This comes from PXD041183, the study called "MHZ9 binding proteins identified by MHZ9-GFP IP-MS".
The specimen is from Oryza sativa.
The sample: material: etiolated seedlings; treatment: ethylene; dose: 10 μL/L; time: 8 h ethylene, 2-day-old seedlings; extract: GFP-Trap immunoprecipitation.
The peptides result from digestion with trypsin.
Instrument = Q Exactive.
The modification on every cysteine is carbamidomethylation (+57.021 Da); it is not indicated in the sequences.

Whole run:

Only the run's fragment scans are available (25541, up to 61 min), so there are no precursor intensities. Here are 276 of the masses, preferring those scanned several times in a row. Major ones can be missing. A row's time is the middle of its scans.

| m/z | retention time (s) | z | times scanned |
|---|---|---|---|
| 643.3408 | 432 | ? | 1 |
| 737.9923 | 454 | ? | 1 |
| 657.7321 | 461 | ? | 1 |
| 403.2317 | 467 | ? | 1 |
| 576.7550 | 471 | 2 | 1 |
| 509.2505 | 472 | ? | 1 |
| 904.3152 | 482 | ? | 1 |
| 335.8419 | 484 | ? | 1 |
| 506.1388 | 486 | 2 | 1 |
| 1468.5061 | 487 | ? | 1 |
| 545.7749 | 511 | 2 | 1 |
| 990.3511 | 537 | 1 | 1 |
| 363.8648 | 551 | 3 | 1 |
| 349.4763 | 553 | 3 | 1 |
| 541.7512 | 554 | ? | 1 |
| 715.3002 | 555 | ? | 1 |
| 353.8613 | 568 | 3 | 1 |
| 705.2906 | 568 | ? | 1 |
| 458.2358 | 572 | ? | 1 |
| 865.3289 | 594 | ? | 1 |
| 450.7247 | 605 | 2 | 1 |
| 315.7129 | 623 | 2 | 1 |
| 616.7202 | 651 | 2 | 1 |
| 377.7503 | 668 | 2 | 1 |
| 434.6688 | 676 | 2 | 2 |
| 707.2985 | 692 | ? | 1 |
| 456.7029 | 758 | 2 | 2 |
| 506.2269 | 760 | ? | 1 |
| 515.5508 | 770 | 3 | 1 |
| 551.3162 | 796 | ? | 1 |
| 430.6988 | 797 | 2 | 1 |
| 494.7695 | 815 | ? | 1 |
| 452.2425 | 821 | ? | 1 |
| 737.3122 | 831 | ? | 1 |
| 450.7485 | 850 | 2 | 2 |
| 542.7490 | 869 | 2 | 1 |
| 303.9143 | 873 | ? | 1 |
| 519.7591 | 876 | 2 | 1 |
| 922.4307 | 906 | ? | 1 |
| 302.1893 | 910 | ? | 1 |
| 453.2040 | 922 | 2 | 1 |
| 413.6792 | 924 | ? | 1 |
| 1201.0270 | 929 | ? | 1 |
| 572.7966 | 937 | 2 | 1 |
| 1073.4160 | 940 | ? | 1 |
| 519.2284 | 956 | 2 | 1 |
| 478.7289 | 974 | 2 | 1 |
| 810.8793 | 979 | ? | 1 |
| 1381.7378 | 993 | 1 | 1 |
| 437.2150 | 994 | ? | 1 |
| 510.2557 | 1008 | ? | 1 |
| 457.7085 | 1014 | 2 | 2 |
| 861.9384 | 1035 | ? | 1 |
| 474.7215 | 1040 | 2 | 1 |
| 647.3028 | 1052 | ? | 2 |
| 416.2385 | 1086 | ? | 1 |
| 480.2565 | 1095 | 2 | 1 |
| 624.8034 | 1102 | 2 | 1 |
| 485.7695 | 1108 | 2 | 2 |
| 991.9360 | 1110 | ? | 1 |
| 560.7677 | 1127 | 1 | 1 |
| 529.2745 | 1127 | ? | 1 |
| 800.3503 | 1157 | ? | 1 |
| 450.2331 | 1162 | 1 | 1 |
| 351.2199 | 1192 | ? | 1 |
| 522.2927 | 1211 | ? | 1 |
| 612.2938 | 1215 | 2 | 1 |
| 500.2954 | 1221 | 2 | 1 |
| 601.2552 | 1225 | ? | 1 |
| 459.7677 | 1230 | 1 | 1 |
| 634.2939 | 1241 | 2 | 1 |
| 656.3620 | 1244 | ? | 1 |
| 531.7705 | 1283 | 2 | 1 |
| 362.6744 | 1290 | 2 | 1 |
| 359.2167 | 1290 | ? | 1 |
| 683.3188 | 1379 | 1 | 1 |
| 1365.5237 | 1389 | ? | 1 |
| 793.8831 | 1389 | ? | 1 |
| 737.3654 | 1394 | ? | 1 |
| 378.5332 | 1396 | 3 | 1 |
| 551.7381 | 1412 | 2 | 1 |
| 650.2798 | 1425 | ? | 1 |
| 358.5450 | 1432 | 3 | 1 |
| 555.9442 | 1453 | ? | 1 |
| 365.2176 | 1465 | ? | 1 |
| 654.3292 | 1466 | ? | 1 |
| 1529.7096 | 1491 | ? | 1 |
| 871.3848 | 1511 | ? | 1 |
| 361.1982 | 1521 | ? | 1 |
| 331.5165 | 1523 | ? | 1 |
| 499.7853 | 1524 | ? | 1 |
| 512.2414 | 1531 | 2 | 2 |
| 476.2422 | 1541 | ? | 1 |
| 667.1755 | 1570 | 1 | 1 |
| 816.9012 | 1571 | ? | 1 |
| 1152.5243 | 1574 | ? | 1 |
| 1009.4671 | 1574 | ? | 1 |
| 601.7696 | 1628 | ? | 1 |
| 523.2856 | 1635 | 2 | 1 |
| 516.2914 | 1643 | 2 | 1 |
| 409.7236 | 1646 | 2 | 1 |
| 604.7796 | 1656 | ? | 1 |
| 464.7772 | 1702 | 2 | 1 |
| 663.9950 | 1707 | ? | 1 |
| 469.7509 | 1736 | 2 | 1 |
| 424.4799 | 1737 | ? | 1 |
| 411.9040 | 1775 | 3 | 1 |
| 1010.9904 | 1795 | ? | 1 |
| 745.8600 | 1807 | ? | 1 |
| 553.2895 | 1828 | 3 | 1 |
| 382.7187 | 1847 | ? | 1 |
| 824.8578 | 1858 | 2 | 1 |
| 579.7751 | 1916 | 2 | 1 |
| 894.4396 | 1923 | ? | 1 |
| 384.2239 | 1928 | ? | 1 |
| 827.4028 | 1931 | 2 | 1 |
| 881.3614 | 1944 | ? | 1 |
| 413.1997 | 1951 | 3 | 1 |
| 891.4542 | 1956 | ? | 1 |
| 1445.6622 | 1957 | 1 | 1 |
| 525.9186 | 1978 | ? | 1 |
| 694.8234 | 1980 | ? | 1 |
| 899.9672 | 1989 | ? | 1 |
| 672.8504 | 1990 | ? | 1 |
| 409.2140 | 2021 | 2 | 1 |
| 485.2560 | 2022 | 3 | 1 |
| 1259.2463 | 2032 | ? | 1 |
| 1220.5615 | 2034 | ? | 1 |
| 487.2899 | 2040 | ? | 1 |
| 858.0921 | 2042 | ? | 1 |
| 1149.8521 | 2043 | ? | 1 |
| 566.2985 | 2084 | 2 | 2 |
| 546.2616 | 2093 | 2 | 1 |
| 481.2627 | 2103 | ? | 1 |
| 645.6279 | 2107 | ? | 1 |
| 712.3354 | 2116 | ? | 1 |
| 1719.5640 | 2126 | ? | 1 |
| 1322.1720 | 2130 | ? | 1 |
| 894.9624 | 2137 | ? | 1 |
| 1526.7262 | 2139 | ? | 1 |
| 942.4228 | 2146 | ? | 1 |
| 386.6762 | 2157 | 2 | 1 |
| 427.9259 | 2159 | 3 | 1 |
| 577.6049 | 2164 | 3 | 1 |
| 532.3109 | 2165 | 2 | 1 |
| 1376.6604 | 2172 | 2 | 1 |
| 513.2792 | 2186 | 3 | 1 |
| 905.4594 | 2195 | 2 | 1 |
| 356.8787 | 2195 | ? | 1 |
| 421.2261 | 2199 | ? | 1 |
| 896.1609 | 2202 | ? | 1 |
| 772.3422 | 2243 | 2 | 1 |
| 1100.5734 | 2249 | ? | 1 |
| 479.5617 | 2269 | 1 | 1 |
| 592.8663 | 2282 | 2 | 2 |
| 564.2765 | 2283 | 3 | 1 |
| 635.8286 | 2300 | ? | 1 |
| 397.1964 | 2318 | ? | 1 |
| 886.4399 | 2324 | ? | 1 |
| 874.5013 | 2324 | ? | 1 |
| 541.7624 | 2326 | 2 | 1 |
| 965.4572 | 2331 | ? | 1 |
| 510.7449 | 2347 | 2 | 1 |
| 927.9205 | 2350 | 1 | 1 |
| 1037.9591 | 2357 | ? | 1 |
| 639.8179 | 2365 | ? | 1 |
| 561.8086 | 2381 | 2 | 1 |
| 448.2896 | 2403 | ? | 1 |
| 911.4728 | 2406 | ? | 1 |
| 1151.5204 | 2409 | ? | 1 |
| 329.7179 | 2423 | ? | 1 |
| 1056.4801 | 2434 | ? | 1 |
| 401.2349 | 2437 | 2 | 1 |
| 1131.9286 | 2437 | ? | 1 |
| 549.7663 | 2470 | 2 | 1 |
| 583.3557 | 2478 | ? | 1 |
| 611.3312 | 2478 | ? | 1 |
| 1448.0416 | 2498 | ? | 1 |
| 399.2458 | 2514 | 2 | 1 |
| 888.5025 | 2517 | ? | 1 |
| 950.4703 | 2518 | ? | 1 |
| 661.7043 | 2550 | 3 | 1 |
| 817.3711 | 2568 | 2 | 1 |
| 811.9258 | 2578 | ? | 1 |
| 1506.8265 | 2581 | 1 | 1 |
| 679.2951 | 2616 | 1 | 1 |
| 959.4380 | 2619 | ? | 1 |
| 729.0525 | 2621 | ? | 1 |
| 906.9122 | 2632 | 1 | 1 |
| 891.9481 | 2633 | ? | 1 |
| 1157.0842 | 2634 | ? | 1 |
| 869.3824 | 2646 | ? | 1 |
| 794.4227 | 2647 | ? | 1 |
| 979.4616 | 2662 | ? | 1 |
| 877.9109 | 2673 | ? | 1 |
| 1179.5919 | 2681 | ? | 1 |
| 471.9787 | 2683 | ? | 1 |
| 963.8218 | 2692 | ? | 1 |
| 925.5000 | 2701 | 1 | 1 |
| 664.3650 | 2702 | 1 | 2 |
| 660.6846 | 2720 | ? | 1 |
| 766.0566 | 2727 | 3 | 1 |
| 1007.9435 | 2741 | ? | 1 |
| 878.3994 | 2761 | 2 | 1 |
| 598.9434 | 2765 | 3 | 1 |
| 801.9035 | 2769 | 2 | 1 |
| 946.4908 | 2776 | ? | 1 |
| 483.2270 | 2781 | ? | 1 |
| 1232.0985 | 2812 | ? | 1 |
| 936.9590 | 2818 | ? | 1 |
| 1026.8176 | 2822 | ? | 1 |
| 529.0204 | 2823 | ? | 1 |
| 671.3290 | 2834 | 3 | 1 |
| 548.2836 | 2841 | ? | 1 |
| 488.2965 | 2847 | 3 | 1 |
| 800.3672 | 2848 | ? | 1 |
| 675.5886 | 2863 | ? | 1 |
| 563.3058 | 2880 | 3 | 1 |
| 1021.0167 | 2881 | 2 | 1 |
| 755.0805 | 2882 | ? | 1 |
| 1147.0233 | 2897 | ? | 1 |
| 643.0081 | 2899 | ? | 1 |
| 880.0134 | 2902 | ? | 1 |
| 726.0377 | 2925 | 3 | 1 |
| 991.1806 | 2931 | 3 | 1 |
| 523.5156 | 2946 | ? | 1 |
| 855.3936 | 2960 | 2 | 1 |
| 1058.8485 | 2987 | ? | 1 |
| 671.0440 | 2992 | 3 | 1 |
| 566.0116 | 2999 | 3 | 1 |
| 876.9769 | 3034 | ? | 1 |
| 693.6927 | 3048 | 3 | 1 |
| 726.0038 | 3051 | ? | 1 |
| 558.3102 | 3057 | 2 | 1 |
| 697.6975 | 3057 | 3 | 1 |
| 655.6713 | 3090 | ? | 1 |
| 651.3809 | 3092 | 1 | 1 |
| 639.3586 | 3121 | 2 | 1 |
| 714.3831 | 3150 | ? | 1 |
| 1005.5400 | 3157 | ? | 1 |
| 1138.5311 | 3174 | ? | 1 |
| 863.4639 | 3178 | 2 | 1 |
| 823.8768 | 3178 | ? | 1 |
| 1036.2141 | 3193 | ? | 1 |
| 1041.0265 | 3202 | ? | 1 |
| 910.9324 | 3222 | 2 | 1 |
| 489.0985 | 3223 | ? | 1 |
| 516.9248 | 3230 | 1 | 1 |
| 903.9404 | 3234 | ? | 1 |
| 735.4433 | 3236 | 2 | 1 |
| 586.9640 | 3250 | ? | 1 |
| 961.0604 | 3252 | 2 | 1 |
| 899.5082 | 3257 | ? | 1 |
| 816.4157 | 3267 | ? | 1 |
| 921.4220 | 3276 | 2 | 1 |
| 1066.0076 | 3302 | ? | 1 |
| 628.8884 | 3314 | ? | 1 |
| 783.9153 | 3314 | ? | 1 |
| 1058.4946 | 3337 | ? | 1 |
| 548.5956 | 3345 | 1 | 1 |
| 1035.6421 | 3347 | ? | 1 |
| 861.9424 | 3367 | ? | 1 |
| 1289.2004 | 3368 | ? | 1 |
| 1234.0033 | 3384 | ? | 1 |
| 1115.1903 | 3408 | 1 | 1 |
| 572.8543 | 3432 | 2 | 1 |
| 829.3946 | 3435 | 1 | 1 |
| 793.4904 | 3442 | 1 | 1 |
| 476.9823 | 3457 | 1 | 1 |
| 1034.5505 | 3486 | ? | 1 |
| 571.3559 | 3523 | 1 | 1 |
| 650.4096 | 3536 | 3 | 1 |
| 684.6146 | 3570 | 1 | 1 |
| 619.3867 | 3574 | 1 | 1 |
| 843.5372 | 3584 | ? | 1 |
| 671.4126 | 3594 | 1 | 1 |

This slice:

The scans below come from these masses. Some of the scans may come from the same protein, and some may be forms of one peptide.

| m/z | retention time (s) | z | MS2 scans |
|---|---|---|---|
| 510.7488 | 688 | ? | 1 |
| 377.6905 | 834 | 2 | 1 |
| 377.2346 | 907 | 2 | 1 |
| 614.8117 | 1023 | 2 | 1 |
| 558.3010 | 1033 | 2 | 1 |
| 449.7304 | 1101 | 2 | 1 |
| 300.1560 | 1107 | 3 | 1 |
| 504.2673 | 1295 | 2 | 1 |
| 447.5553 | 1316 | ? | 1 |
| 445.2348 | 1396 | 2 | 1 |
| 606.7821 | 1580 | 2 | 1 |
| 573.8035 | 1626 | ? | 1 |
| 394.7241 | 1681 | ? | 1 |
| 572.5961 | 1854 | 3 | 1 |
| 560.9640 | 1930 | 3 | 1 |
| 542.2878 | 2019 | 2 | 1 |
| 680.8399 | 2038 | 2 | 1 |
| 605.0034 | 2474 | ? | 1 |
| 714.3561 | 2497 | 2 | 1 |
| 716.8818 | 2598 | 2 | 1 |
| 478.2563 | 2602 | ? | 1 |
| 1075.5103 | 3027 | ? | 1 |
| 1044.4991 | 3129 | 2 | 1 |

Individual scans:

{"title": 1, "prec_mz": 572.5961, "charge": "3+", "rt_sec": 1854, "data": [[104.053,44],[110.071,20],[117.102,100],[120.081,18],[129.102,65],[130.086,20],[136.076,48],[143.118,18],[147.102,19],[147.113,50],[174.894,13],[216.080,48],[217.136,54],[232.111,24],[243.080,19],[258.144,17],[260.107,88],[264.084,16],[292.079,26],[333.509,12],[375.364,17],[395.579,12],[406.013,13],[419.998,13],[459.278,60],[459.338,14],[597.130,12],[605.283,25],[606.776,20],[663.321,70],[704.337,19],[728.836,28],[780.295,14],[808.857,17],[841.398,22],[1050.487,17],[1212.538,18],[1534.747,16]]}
Identified fragments: 104.053: immonium M | 110.071: immonium H | 129.102: y1-H2O | 130.086: y1-NH3 | 147.113: y1 | 232.111: a2 | 258.144: y2-H2O | 260.107: b2 | 264.084: CM-CO internal | 292.079: CM internal | 605.283: y5 | 606.776: y11^2 | 663.321: y12^2 | 704.337: y6 | 728.836: y13^2 | 808.857: y14^2 | 841.398: y7 | 1212.538: y11
Top candidate: VCMLGDAQHVEEAEK
Est. probability: 99%
Protein: Large ribosomal subunit protein uL1 (RPL10A, B7F845)

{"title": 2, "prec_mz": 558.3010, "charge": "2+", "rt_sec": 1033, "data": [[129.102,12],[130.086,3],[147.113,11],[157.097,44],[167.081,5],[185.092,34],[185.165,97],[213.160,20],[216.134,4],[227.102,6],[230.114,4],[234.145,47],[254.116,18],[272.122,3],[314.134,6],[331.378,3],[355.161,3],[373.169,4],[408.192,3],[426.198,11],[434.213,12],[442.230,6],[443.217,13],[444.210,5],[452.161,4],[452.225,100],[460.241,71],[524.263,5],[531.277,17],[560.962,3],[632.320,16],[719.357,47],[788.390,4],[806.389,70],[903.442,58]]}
Identified fragments: 129.102: y1-H2O | 130.086: y1-NH3 | 147.113: y1 | 157.097: PS-CO internal | 167.081: PS-H2O internal | 185.092: PS internal | 185.165: a2 | 213.160: b2 | 216.134: y2-H2O | 227.102: PE internal | 234.145: y2 | 272.122: PSS internal | 314.134: PES internal | 373.169: PSST internal | 442.230: y4-H2O | 443.217: y4-NH3 | 444.210: PSSTA internal | 452.225: y9^2 | 460.241: y4 | 531.277: y5 | 632.320: y6 | 719.357: y7 | 806.389: y8 | 903.442: y9
Top candidate: LVPSSTAPESK
Est. probability: 99%
Protein: 14-3-3-like protein GF14-E (GF14E, Q6EUP4) (or a close relative)

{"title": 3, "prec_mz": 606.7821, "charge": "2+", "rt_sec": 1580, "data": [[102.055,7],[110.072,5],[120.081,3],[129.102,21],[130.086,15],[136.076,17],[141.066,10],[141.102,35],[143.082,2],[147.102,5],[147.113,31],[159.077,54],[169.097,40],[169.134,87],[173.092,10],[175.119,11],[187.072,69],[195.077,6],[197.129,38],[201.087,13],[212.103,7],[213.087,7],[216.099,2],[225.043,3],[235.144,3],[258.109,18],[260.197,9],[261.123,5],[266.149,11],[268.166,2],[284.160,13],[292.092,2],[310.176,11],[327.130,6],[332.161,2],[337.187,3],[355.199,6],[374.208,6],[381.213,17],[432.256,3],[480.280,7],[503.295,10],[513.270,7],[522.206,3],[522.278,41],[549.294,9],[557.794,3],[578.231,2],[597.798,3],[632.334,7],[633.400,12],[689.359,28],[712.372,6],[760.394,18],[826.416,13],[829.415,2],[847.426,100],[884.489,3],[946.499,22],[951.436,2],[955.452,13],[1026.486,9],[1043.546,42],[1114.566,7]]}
Identified fragments: 102.055: immonium E | 129.102: y1-H2O | 130.086: y1-NH3 | 136.076: immonium Y | 147.113: y1 | 159.077: a2 | 187.072: b2 | 258.109: b3 | 310.176: y2 | 332.161: TMV internal | 381.213: y3 | 480.280: y4 | 712.372: y6 | 826.416: y7 | 955.452: y8 | 1026.486: y9
Top candidate: DAAENTMVAYK
Est. probability: 99%
Protein: 14-3-3-like protein GF14-E (GF14E, Q6EUP4) (or a close relative)

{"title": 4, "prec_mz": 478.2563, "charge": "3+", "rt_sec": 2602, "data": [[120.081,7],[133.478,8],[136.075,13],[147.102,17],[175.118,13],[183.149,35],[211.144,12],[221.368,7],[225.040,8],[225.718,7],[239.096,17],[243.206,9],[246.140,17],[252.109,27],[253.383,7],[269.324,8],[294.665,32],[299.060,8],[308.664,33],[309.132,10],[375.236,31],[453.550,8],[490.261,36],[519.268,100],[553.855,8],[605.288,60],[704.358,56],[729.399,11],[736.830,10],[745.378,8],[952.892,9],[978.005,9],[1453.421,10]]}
Identified fragments: 175.118: y1 | 183.149: PI-CO internal | 211.144: PI internal | 252.109: b2 | 308.664: b6^2 | 309.132: b3 | 375.236: y3 | 490.261: y4 | 519.268: b5 | 605.288: y5 | 704.358: y6 | 729.399: b7
Top candidate: NHGPIPIVDDLSR
Est. probability: 99%
Protein: Sulfite oxidase (Os08g0530400, Q6ZI98)

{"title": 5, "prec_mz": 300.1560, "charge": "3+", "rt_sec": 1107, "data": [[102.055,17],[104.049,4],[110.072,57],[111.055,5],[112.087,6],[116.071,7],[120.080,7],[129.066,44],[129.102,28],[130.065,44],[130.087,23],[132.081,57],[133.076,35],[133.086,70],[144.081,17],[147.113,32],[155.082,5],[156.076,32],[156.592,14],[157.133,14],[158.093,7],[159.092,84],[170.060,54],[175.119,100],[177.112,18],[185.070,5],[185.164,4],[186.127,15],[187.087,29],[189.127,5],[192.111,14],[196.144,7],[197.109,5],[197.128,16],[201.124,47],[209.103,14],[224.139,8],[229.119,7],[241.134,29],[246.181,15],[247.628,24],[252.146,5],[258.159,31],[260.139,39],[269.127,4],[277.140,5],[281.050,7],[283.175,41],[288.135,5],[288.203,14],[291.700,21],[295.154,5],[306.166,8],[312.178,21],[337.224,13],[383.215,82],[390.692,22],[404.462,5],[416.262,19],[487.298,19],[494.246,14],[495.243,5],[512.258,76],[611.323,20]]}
Identified fragments: 102.055: immonium E | 110.072: immonium H | 112.087: immonium R-NH3 | 156.592: y2^2 | 158.093: y1-NH3 | 159.092: immonium W | 175.119: y1 | 192.111: y3^2 | 247.628: y4-H2O^2 | 260.139: a2 | 288.135: b2 | 295.154: y2-NH3 | 306.166: y5^2 | 312.178: y2 | 383.215: y3 | 390.692: y6-NH3^2 | 494.246: y4-H2O | 512.258: y4 | 611.323: y5
Top candidate: TWVEAHR
Est. probability: 98%
Protein: Sulfite oxidase (Os08g0530400, Q6ZI98)

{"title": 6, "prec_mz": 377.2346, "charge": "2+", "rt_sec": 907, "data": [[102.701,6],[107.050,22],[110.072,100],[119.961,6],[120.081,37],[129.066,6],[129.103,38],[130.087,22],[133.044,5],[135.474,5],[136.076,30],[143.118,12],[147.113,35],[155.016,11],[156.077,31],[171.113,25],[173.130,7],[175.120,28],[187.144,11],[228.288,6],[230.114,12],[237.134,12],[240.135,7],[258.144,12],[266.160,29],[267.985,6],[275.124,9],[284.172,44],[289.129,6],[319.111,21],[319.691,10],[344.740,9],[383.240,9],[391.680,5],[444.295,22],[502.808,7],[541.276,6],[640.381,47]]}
Identified fragments: 110.072: immonium H | 129.103: y1-H2O | 130.087: y1-NH3 | 143.118: a2 | 147.113: y1 | 171.113: b2 | 237.134: VH internal | 240.135: b3-H2O | 258.144: b3 | 266.160: y2-H2O | 284.172: y2 | 383.240: y3 | 640.381: y6
Top candidate: LGSIVHK
Est. probability: 98%
Protein: Large ribosomal subunit protein eL8z (RPL7A-1, P35685)

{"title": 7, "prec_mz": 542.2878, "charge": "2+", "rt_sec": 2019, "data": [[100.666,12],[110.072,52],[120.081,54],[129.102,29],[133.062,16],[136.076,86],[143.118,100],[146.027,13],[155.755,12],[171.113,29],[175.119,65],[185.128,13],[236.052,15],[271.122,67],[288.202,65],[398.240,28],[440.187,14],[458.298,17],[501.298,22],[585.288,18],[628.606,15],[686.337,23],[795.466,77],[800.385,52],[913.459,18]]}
Identified fragments: 110.072: immonium H | 143.118: a2 | 171.113: b2 | 175.119: y1 | 398.240: b4 | 585.288: y4 | 686.337: y5 | 800.385: y6 | 913.459: y7
Top candidate: GILNTSWHR
Est. probability: 99%
Protein: Sulfite oxidase (Os08g0530400, Q6ZI98)

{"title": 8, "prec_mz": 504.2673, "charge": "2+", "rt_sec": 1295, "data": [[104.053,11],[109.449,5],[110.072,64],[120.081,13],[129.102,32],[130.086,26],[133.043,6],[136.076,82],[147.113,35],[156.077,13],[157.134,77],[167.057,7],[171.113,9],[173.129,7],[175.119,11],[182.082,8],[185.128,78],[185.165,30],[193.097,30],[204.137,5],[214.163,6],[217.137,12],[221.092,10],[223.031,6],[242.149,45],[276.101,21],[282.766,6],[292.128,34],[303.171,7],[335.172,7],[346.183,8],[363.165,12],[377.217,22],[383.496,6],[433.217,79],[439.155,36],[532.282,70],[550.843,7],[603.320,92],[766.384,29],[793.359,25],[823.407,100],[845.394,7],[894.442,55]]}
Identified fragments: 136.076: immonium Y | 157.134: a2 | 171.113: AV internal | 175.119: y1 | 185.128: b2 | 193.097: GY-CO internal | 221.092: GY internal | 242.149: b3 | 292.128: AGY internal | 346.183: y4 | 363.165: AGYA internal | 433.217: y5 | 532.282: y6 | 603.320: y7 | 766.384: y8 | 823.407: y9 | 894.442: y10
Top candidate: IAGYAVSGGGR
Est. probability: 99%
Protein: Sulfite oxidase (Os08g0530400, Q6ZI98)

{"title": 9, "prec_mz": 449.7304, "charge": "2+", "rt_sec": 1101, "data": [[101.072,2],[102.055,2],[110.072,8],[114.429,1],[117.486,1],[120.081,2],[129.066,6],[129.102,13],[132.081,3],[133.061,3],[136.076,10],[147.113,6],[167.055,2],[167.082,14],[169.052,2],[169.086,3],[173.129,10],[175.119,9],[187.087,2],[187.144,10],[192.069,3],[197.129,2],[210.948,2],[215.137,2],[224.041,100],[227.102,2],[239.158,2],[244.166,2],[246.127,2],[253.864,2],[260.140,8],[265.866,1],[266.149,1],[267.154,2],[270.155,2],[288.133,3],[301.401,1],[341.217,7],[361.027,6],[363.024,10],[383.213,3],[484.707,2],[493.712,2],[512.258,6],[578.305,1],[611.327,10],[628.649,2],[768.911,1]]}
Same neutral mass as scan 5, at another charge and at about the same time. Recurring here: that scan's b2, y1, y3, y4 and y5.
Identified fragments: 102.055: immonium E | 110.072: immonium H | 175.119: y1 | 260.140: a2 | 288.133: b2 | 383.213: y3 | 512.258: y4 | 611.327: y5
Top candidate: TWVEAHR
Est. probability: 90%
Protein: Sulfite oxidase (Os08g0530400, Q6ZI98)

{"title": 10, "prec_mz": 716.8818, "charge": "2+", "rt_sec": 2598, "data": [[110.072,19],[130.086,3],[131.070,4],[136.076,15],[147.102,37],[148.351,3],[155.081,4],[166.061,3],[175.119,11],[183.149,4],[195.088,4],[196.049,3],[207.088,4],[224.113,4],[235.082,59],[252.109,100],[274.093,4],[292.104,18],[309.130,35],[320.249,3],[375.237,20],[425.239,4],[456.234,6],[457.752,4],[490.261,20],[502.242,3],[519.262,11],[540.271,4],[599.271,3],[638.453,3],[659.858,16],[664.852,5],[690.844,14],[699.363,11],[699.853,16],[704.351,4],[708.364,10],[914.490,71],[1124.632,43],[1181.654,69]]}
The same neutral mass as scan 4, in a different charge state and at about the same time. Recurring here: scan 4's b2, b3, b5, y1, y3, y4 and y6.
Identified fragments: 110.072: immonium H | 155.081: GP internal | 175.119: y1 | 195.088: HG internal | 224.113: a2 | 235.082: b2-NH3 | 252.109: b2 | 292.104: b3-NH3 | 309.130: b3 | 375.237: y3 | 425.239: PIVD internal | 457.752: y8^2 | 490.261: y4 | 502.242: b5-NH3 | 519.262: b5 | 659.858: y12^2 | 704.351: y6 | 708.364: precursor-NH3^2 | 914.490: y8 | 1124.632: y10 | 1181.654: y11
Top candidate: NHGPIPIVDDLSR
Est. probability: 99%
Protein: Sulfite oxidase (Os08g0530400, Q6ZI98)

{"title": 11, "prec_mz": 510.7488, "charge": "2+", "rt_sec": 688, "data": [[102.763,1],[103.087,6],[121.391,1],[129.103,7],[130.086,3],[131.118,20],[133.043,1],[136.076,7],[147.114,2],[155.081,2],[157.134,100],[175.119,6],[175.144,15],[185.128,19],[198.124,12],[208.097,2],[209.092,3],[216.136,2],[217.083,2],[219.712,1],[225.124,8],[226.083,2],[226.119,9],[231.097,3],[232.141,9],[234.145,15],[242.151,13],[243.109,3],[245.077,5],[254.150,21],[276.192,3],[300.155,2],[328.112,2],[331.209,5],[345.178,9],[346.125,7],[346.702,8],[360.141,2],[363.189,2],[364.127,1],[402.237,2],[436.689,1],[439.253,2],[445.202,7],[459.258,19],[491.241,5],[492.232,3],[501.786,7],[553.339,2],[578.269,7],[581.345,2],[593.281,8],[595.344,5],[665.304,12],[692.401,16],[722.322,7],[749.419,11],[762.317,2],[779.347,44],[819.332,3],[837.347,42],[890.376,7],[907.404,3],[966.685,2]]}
Identified fragments: 133.043: immonium C(cam) | 175.119: y1 | 225.124: b2-NH3 | 232.141: y2 | 242.151: b2 | 331.209: y3 | 445.202: y8-H2O^2 | 491.241: y4 | 578.269: y5 | 665.304: y6 | 762.317: y7-NH3 | 779.347: y7 | 890.376: y8-NH3 | 907.404: y8
Top candidate: IQNSSCVGR
Est. probability: 99%
Protein: Sulfite oxidase (Os08g0530400, Q6ZI98)

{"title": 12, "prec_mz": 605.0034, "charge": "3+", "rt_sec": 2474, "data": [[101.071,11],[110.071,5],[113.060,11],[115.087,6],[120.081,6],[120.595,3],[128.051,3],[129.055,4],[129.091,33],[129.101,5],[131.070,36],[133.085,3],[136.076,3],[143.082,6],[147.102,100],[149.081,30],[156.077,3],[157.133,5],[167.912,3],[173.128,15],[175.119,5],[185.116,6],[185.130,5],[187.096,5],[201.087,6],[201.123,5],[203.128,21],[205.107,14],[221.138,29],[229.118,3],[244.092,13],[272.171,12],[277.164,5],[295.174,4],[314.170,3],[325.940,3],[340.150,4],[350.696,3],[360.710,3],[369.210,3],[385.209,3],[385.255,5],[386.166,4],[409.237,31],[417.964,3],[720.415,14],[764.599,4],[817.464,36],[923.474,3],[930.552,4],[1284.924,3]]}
Identified fragments: 101.071: immonium Q | 110.071: immonium H | 115.087: a2 | 143.082: b2 | 175.119: y1 | 314.170: LAE internal | 360.710: y6^2 | 385.209: ALAE internal | 385.255: y3 | 386.166: b4 | 409.237: y7^2 | 720.415: y6 | 817.464: y7 | 930.552: y8
Top candidate: AAQDIALAELPPTHPIR
Est. probability: 90%
Protein: 14-3-3-like protein GF14-E (GF14E, Q6EUP4) (or a close relative)

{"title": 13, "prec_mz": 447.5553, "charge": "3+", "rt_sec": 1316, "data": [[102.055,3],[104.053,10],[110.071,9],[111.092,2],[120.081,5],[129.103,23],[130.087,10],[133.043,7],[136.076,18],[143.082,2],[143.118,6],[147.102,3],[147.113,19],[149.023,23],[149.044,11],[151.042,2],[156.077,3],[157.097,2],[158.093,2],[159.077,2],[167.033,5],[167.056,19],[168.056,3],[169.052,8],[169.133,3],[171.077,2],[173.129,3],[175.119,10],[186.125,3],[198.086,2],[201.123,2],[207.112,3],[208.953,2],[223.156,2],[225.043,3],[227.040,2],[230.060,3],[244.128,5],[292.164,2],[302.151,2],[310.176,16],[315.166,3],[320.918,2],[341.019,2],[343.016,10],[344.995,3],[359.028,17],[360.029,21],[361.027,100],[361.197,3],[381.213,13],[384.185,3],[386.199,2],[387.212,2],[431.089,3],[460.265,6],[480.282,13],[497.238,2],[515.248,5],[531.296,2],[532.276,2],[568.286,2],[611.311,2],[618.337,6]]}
Against scan 3, this peptide measures about 128.09 Da heavier. Shared peaks include that scan's y1, y2, y3 and y4. Shifted by that mass: that scan's b2 to 315.166 (b3 here), b3 to 386.199 (b4 here).
Identified fragments: 102.055: immonium E | 104.053: immonium M | 129.103: y1-H2O | 130.087: y1-NH3 | 136.076: immonium Y | 147.113: y1 | 244.128: b2 | 292.164: y2-H2O | 302.151: MVA internal | 310.176: y2 | 315.166: b3 | 381.213: y3 | 386.199: b4 | 480.282: y4 | 497.238: b5-H2O | 515.248: b5
Top candidate: KDAAENTMVAYK
Est. probability: 99%
Protein: 14-3-3-like protein GF14-E (GF14E, Q6EUP4) (or a close relative)

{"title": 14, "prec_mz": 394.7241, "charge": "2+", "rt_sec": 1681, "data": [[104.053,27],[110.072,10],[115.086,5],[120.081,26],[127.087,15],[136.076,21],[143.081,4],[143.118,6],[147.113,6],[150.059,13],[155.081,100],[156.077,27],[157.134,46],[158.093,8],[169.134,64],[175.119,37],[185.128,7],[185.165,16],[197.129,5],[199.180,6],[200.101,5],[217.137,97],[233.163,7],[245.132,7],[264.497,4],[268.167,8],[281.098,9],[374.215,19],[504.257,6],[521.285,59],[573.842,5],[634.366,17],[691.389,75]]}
Identified fragments: 120.081: immonium F | 127.087: a2 | 155.081: b2 | 158.093: y1-NH3 | 175.119: y1 | 200.101: AQ internal | 268.167: b3 | 374.215: y3 | 504.257: y4-NH3 | 521.285: y4 | 634.366: y5 | 691.389: y6
Top candidate: PGIFAQR
Est. probability: 85%

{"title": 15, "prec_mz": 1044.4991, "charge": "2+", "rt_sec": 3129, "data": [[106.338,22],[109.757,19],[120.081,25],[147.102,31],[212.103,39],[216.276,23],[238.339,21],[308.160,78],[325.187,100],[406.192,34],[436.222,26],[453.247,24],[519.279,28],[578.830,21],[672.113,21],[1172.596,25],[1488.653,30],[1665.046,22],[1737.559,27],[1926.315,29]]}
Identified fragments: 120.081: immonium F | 212.103: b2 | 308.160: b3-NH3 | 325.187: b3 | 406.192: y4 | 436.222: b4-NH3 | 453.247: b4 | 519.279: y5 | 1172.596: y10
Top candidate: NPLQFDNSYFTELLSGDK
Est. probability: 90%
Protein: L-ascorbate peroxidase 1, cytosolic (APX1, Q10N21)

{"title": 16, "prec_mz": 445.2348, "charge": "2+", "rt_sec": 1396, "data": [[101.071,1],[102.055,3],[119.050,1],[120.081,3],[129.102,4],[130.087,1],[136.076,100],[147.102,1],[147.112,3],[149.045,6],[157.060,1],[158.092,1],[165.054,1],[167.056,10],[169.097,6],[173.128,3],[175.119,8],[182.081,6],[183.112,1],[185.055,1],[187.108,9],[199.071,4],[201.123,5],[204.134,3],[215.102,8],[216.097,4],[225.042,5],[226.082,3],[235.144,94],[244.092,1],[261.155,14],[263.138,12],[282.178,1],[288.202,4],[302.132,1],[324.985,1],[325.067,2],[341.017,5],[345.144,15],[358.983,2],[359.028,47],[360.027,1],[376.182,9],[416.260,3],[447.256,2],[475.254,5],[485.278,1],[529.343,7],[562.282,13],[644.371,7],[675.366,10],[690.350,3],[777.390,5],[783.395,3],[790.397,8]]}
Identified fragments: 129.102: y1-H2O | 130.087: y1-NH3 | 147.112: y1 | 187.108: a2 | 204.134: y2 | 215.102: b2 | 261.155: y3 | 376.182: y4 | 475.254: y5 | 562.282: y6 | 675.366: y7 | 790.397: y8
Top candidate: VDISVDGGK
Est. probability: 99%
Protein: Sulfite oxidase (Os08g0530400, Q6ZI98)

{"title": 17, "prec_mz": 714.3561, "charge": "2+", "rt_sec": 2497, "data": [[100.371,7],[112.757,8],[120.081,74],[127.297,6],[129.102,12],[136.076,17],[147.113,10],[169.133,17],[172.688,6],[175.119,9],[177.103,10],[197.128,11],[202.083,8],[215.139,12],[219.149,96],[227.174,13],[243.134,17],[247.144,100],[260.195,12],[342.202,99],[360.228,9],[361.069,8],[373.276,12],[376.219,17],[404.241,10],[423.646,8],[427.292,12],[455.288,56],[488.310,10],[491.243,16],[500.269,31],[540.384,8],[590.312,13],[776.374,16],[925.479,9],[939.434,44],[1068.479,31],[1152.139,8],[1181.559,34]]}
Identified fragments: 120.081: immonium F | 129.102: y1-H2O | 136.076: immonium Y | 147.113: y1 | 215.139: LE-CO internal | 219.149: a2 | 243.134: LE internal | 247.144: b2 | 360.228: b3 | 376.219: y4 | 491.243: y5 | 590.312: y6 | 776.374: y8 | 939.434: y9 | 1068.479: y10 | 1181.559: y11
Top candidate: VFLEYADVDGATK
Est. probability: 99%
Protein: Splicing factor U2af large subunit B (U2AF65B, Q2QZL4)

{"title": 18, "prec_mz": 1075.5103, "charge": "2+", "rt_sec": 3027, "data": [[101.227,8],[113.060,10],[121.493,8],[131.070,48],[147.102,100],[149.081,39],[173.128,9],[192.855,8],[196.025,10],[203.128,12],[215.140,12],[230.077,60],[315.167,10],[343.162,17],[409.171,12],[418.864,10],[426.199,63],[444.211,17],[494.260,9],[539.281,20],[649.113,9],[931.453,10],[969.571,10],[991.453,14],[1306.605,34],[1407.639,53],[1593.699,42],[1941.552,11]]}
Identified fragments: 215.140: LT internal | 230.077: b2 | 315.167: a3 | 343.162: b3 | 426.199: b4-H2O | 444.211: b4 | 539.281: b5-H2O | 931.453: b8 | 991.453: y9 | 1306.605: y12 | 1407.639: y13
Top candidate: DNLTLWTSDISEDAAEEIK
Est. probability: 90%
Protein: 14-3-3-like protein GF14-E (GF14E, Q6EUP4)

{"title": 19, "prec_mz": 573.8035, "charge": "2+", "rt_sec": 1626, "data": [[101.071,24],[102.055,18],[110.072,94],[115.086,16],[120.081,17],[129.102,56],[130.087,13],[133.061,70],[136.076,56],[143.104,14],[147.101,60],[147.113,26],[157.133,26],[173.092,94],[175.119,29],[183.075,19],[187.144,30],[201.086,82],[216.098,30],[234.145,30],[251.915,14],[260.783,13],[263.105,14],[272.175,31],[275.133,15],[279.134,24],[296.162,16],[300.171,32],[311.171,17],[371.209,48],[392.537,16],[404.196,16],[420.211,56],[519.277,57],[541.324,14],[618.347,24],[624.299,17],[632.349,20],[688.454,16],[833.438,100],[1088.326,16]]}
Identified fragments: 101.071: immonium Q | 102.055: a1 | 129.102: y1-H2O | 130.087: y1-NH3 | 147.113: y1 | 173.092: a2 | 183.075: b2-H2O | 201.086: b2 | 234.145: y2 | 296.162: b3-H2O | 420.211: y4 | 519.277: y5 | 618.347: y6 | 833.438: y8
Top candidate: EAISQVVGESK
Est. probability: 99%
Protein: Large ribosomal subunit protein uL1 (RPL10A, B7F845)

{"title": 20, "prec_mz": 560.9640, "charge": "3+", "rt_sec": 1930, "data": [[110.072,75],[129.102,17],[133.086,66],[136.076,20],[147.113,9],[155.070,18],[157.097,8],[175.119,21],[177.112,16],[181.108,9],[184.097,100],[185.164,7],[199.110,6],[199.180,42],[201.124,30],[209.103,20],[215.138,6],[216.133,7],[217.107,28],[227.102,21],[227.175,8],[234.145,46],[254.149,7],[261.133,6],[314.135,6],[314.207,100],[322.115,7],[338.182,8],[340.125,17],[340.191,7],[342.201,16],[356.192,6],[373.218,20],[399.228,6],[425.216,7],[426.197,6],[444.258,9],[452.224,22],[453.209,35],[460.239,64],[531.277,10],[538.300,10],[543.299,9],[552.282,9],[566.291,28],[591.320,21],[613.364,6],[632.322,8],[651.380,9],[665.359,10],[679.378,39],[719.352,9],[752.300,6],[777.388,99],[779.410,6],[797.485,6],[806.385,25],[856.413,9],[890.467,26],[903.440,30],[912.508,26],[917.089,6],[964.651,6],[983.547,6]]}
Against scan 2, this peptide measures about 565.28 Da heavier. Shared peaks include scan 2's y2, y4, y5, y6, y7, y8, y9 and y9^2.
Identified fragments: 110.072: immonium H | 129.102: y1-H2O | 147.113: y1 | 199.180: a2 | 216.133: y2-H2O | 227.102: PE internal | 227.175: b2 | 234.145: y2 | 314.135: PES internal | 314.207: a3 | 322.115: DSH-H2O internal | 338.182: SHL internal | 340.125: DSH internal | 340.191: b6^2 | 342.201: b3 | 452.224: y9^2 | 453.209: LDSH internal | 460.239: y4 | 531.277: y5 | 538.300: a5 | 566.291: b5 | 632.322: y6 | 651.380: a6 | 679.378: b6 | 719.352: y7 | 806.385: y8 | 903.440: y9
Top candidate: LLDSHLVPSSTAPESK
Est. probability: 99%
Protein: 14-3-3-like protein GF14-E (GF14E, Q6EUP4)

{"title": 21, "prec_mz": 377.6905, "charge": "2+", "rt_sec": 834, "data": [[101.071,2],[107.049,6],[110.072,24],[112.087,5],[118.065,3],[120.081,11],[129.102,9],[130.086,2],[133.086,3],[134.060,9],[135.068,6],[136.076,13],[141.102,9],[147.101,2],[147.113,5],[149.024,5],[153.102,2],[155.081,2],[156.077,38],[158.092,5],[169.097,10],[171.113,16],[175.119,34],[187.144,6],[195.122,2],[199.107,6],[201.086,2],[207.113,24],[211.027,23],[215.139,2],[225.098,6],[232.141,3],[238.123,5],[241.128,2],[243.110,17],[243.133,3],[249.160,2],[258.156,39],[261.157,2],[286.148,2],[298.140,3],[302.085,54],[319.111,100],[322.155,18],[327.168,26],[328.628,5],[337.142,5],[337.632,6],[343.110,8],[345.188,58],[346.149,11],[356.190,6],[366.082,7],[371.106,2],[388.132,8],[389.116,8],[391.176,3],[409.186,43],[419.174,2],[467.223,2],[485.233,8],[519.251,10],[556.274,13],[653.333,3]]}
Identified fragments: 110.072: immonium H | 156.077: y1 | 171.113: a2 | 199.107: b2 | 225.098: y2-H2O | 243.110: y2 | 298.140: PAE internal | 327.168: y6^2 | 356.190: y3 | 467.223: y4-H2O | 485.233: y4 | 556.274: y5 | 653.333: y6
Top candidate: TPAELSH
Est. probability: 99%
Protein: L-ascorbate peroxidase 1, cytosolic (APX1, Q10N21)

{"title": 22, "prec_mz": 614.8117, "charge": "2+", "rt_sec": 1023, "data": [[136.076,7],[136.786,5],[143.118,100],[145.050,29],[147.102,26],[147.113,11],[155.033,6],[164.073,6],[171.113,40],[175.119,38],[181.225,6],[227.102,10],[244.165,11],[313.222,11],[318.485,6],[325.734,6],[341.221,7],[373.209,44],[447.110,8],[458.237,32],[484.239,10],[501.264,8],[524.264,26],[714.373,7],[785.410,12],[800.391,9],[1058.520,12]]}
Identified fragments: 143.118: a2 | 147.113: y1 | 171.113: b2 | 227.102: PE internal | 373.209: y3 | 484.239: y4-NH3 | 501.264: y4 | 714.373: y6 | 785.410: y7 | 1058.520: y10
Top candidate: AVDSAANVQPEK
Est. probability: 99%
Protein: Sulfite oxidase (Os08g0530400, Q6ZI98)

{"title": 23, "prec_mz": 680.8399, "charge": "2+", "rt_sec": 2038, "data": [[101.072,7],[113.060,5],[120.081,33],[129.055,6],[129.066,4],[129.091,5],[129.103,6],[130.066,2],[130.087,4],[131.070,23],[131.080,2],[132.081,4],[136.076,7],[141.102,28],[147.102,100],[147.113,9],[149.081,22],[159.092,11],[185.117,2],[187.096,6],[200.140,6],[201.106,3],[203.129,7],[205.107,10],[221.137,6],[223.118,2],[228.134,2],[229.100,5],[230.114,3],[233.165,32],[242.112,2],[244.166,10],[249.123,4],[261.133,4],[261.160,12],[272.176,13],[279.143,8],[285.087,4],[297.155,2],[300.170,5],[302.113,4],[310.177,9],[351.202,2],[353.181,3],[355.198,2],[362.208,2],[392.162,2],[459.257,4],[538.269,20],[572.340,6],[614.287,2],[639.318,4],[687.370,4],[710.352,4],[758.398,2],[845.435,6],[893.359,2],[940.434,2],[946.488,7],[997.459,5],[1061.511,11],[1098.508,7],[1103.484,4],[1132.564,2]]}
Identified fragments: 101.072: immonium Q | 129.103: y1-H2O | 130.087: y1-NH3 | 147.113: y1 | 159.092: immonium W | 244.166: y2 | 272.176: a2 | 300.170: b2 | 355.198: y3-NH3 | 459.257: y4 | 572.340: y5 | 687.370: y6 | 758.398: y7 | 845.435: y8 | 946.488: y9 | 1061.511: y10
Top candidate: IWDTSADLSQPK
Est. probability: 99%
Protein: Probable cytosolic iron-sulfur protein assembly protein CIAO1 homolog (Os07g0252000, Q0D7F7)

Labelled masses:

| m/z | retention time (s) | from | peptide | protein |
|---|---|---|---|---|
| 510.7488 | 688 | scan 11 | IQNSSCVGR | Sulfite oxidase (Q6ZI98) |
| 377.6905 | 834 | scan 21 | TPAELSH | APX1 |
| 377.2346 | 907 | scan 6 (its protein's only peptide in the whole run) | LGSIVHK | RPL7A-1 (rests on one peptide) |
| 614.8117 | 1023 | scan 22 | AVDSAANVQPEK | Sulfite oxidase (Q6ZI98) |
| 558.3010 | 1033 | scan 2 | LVPSSTAPESK | GF14E (or a close relative) |
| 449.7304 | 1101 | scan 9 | TWVEAHR | Sulfite oxidase (Q6ZI98) |
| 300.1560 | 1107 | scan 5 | TWVEAHR | Sulfite oxidase (Q6ZI98) |
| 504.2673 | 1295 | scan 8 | IAGYAVSGGGR | Sulfite oxidase (Q6ZI98) |
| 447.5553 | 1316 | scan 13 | KDAAENTMVAYK | GF14E (or a close relative) |
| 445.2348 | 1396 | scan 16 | VDISVDGGK | Sulfite oxidase (Q6ZI98) |
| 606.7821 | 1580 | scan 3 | DAAENTMVAYK | GF14E (or a close relative) |
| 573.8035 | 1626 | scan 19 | EAISQVVGESK | RPL10A |
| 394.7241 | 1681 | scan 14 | PGIFAQR | - |
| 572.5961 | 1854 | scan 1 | VCMLGDAQHVEEAEK | RPL10A |
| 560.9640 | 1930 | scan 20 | LLDSHLVPSSTAPESK | GF14E |
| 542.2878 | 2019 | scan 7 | GILNTSWHR | Sulfite oxidase (Q6ZI98) |
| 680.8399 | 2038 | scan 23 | IWDTSADLSQPK | Probable cytosolic iron-sulfur protein assembly protein CIAO1 homolog (Q0D7F7) |
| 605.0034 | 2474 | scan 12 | AAQDIALAELPPTHPIR | GF14E (or a close relative) |
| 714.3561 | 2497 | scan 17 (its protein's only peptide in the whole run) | VFLEYADVDGATK | U2AF65B (rests on one peptide) |
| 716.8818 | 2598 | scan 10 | NHGPIPIVDDLSR | Sulfite oxidase (Q6ZI98) |
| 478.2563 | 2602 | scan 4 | NHGPIPIVDDLSR | Sulfite oxidase (Q6ZI98) |
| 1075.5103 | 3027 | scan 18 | DNLTLWTSDISEDAAEEIK | GF14E |
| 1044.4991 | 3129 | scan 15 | NPLQFDNSYFTELLSGDK | APX1 |

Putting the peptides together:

- Scans 1 and 19: 2 peptides of Large ribosomal subunit protein uL1 (RPL10A, B7F845). These scans cover residues 11-21 and 64-78 of its 216 residues.
- Scans 2, 3, 12, 13, 18 and 20: 6 peptides of 14-3-3-like protein GF14-E (GF14E, Q6EUP4). These scans cover residues 110-125, 149-177 and 233-251 of its 262 residues. 4 of the peptides could also come from a close relative.
- Scans 4, 5, 7, 8, 9, 10, 11, 16 and 22: 7 peptides of Sulfite oxidase (Os08g0530400, Q6ZI98). These scans cover residues 52-64, 286-296, 301-316, 355-366, 375-383 and 386-394 of its 397 residues.
- Scans 15 and 21: 2 peptides of L-ascorbate peroxidase 1, cytosolic (APX1, Q10N21). These scans cover residues 62-68 and 182-199 of its 250 residues.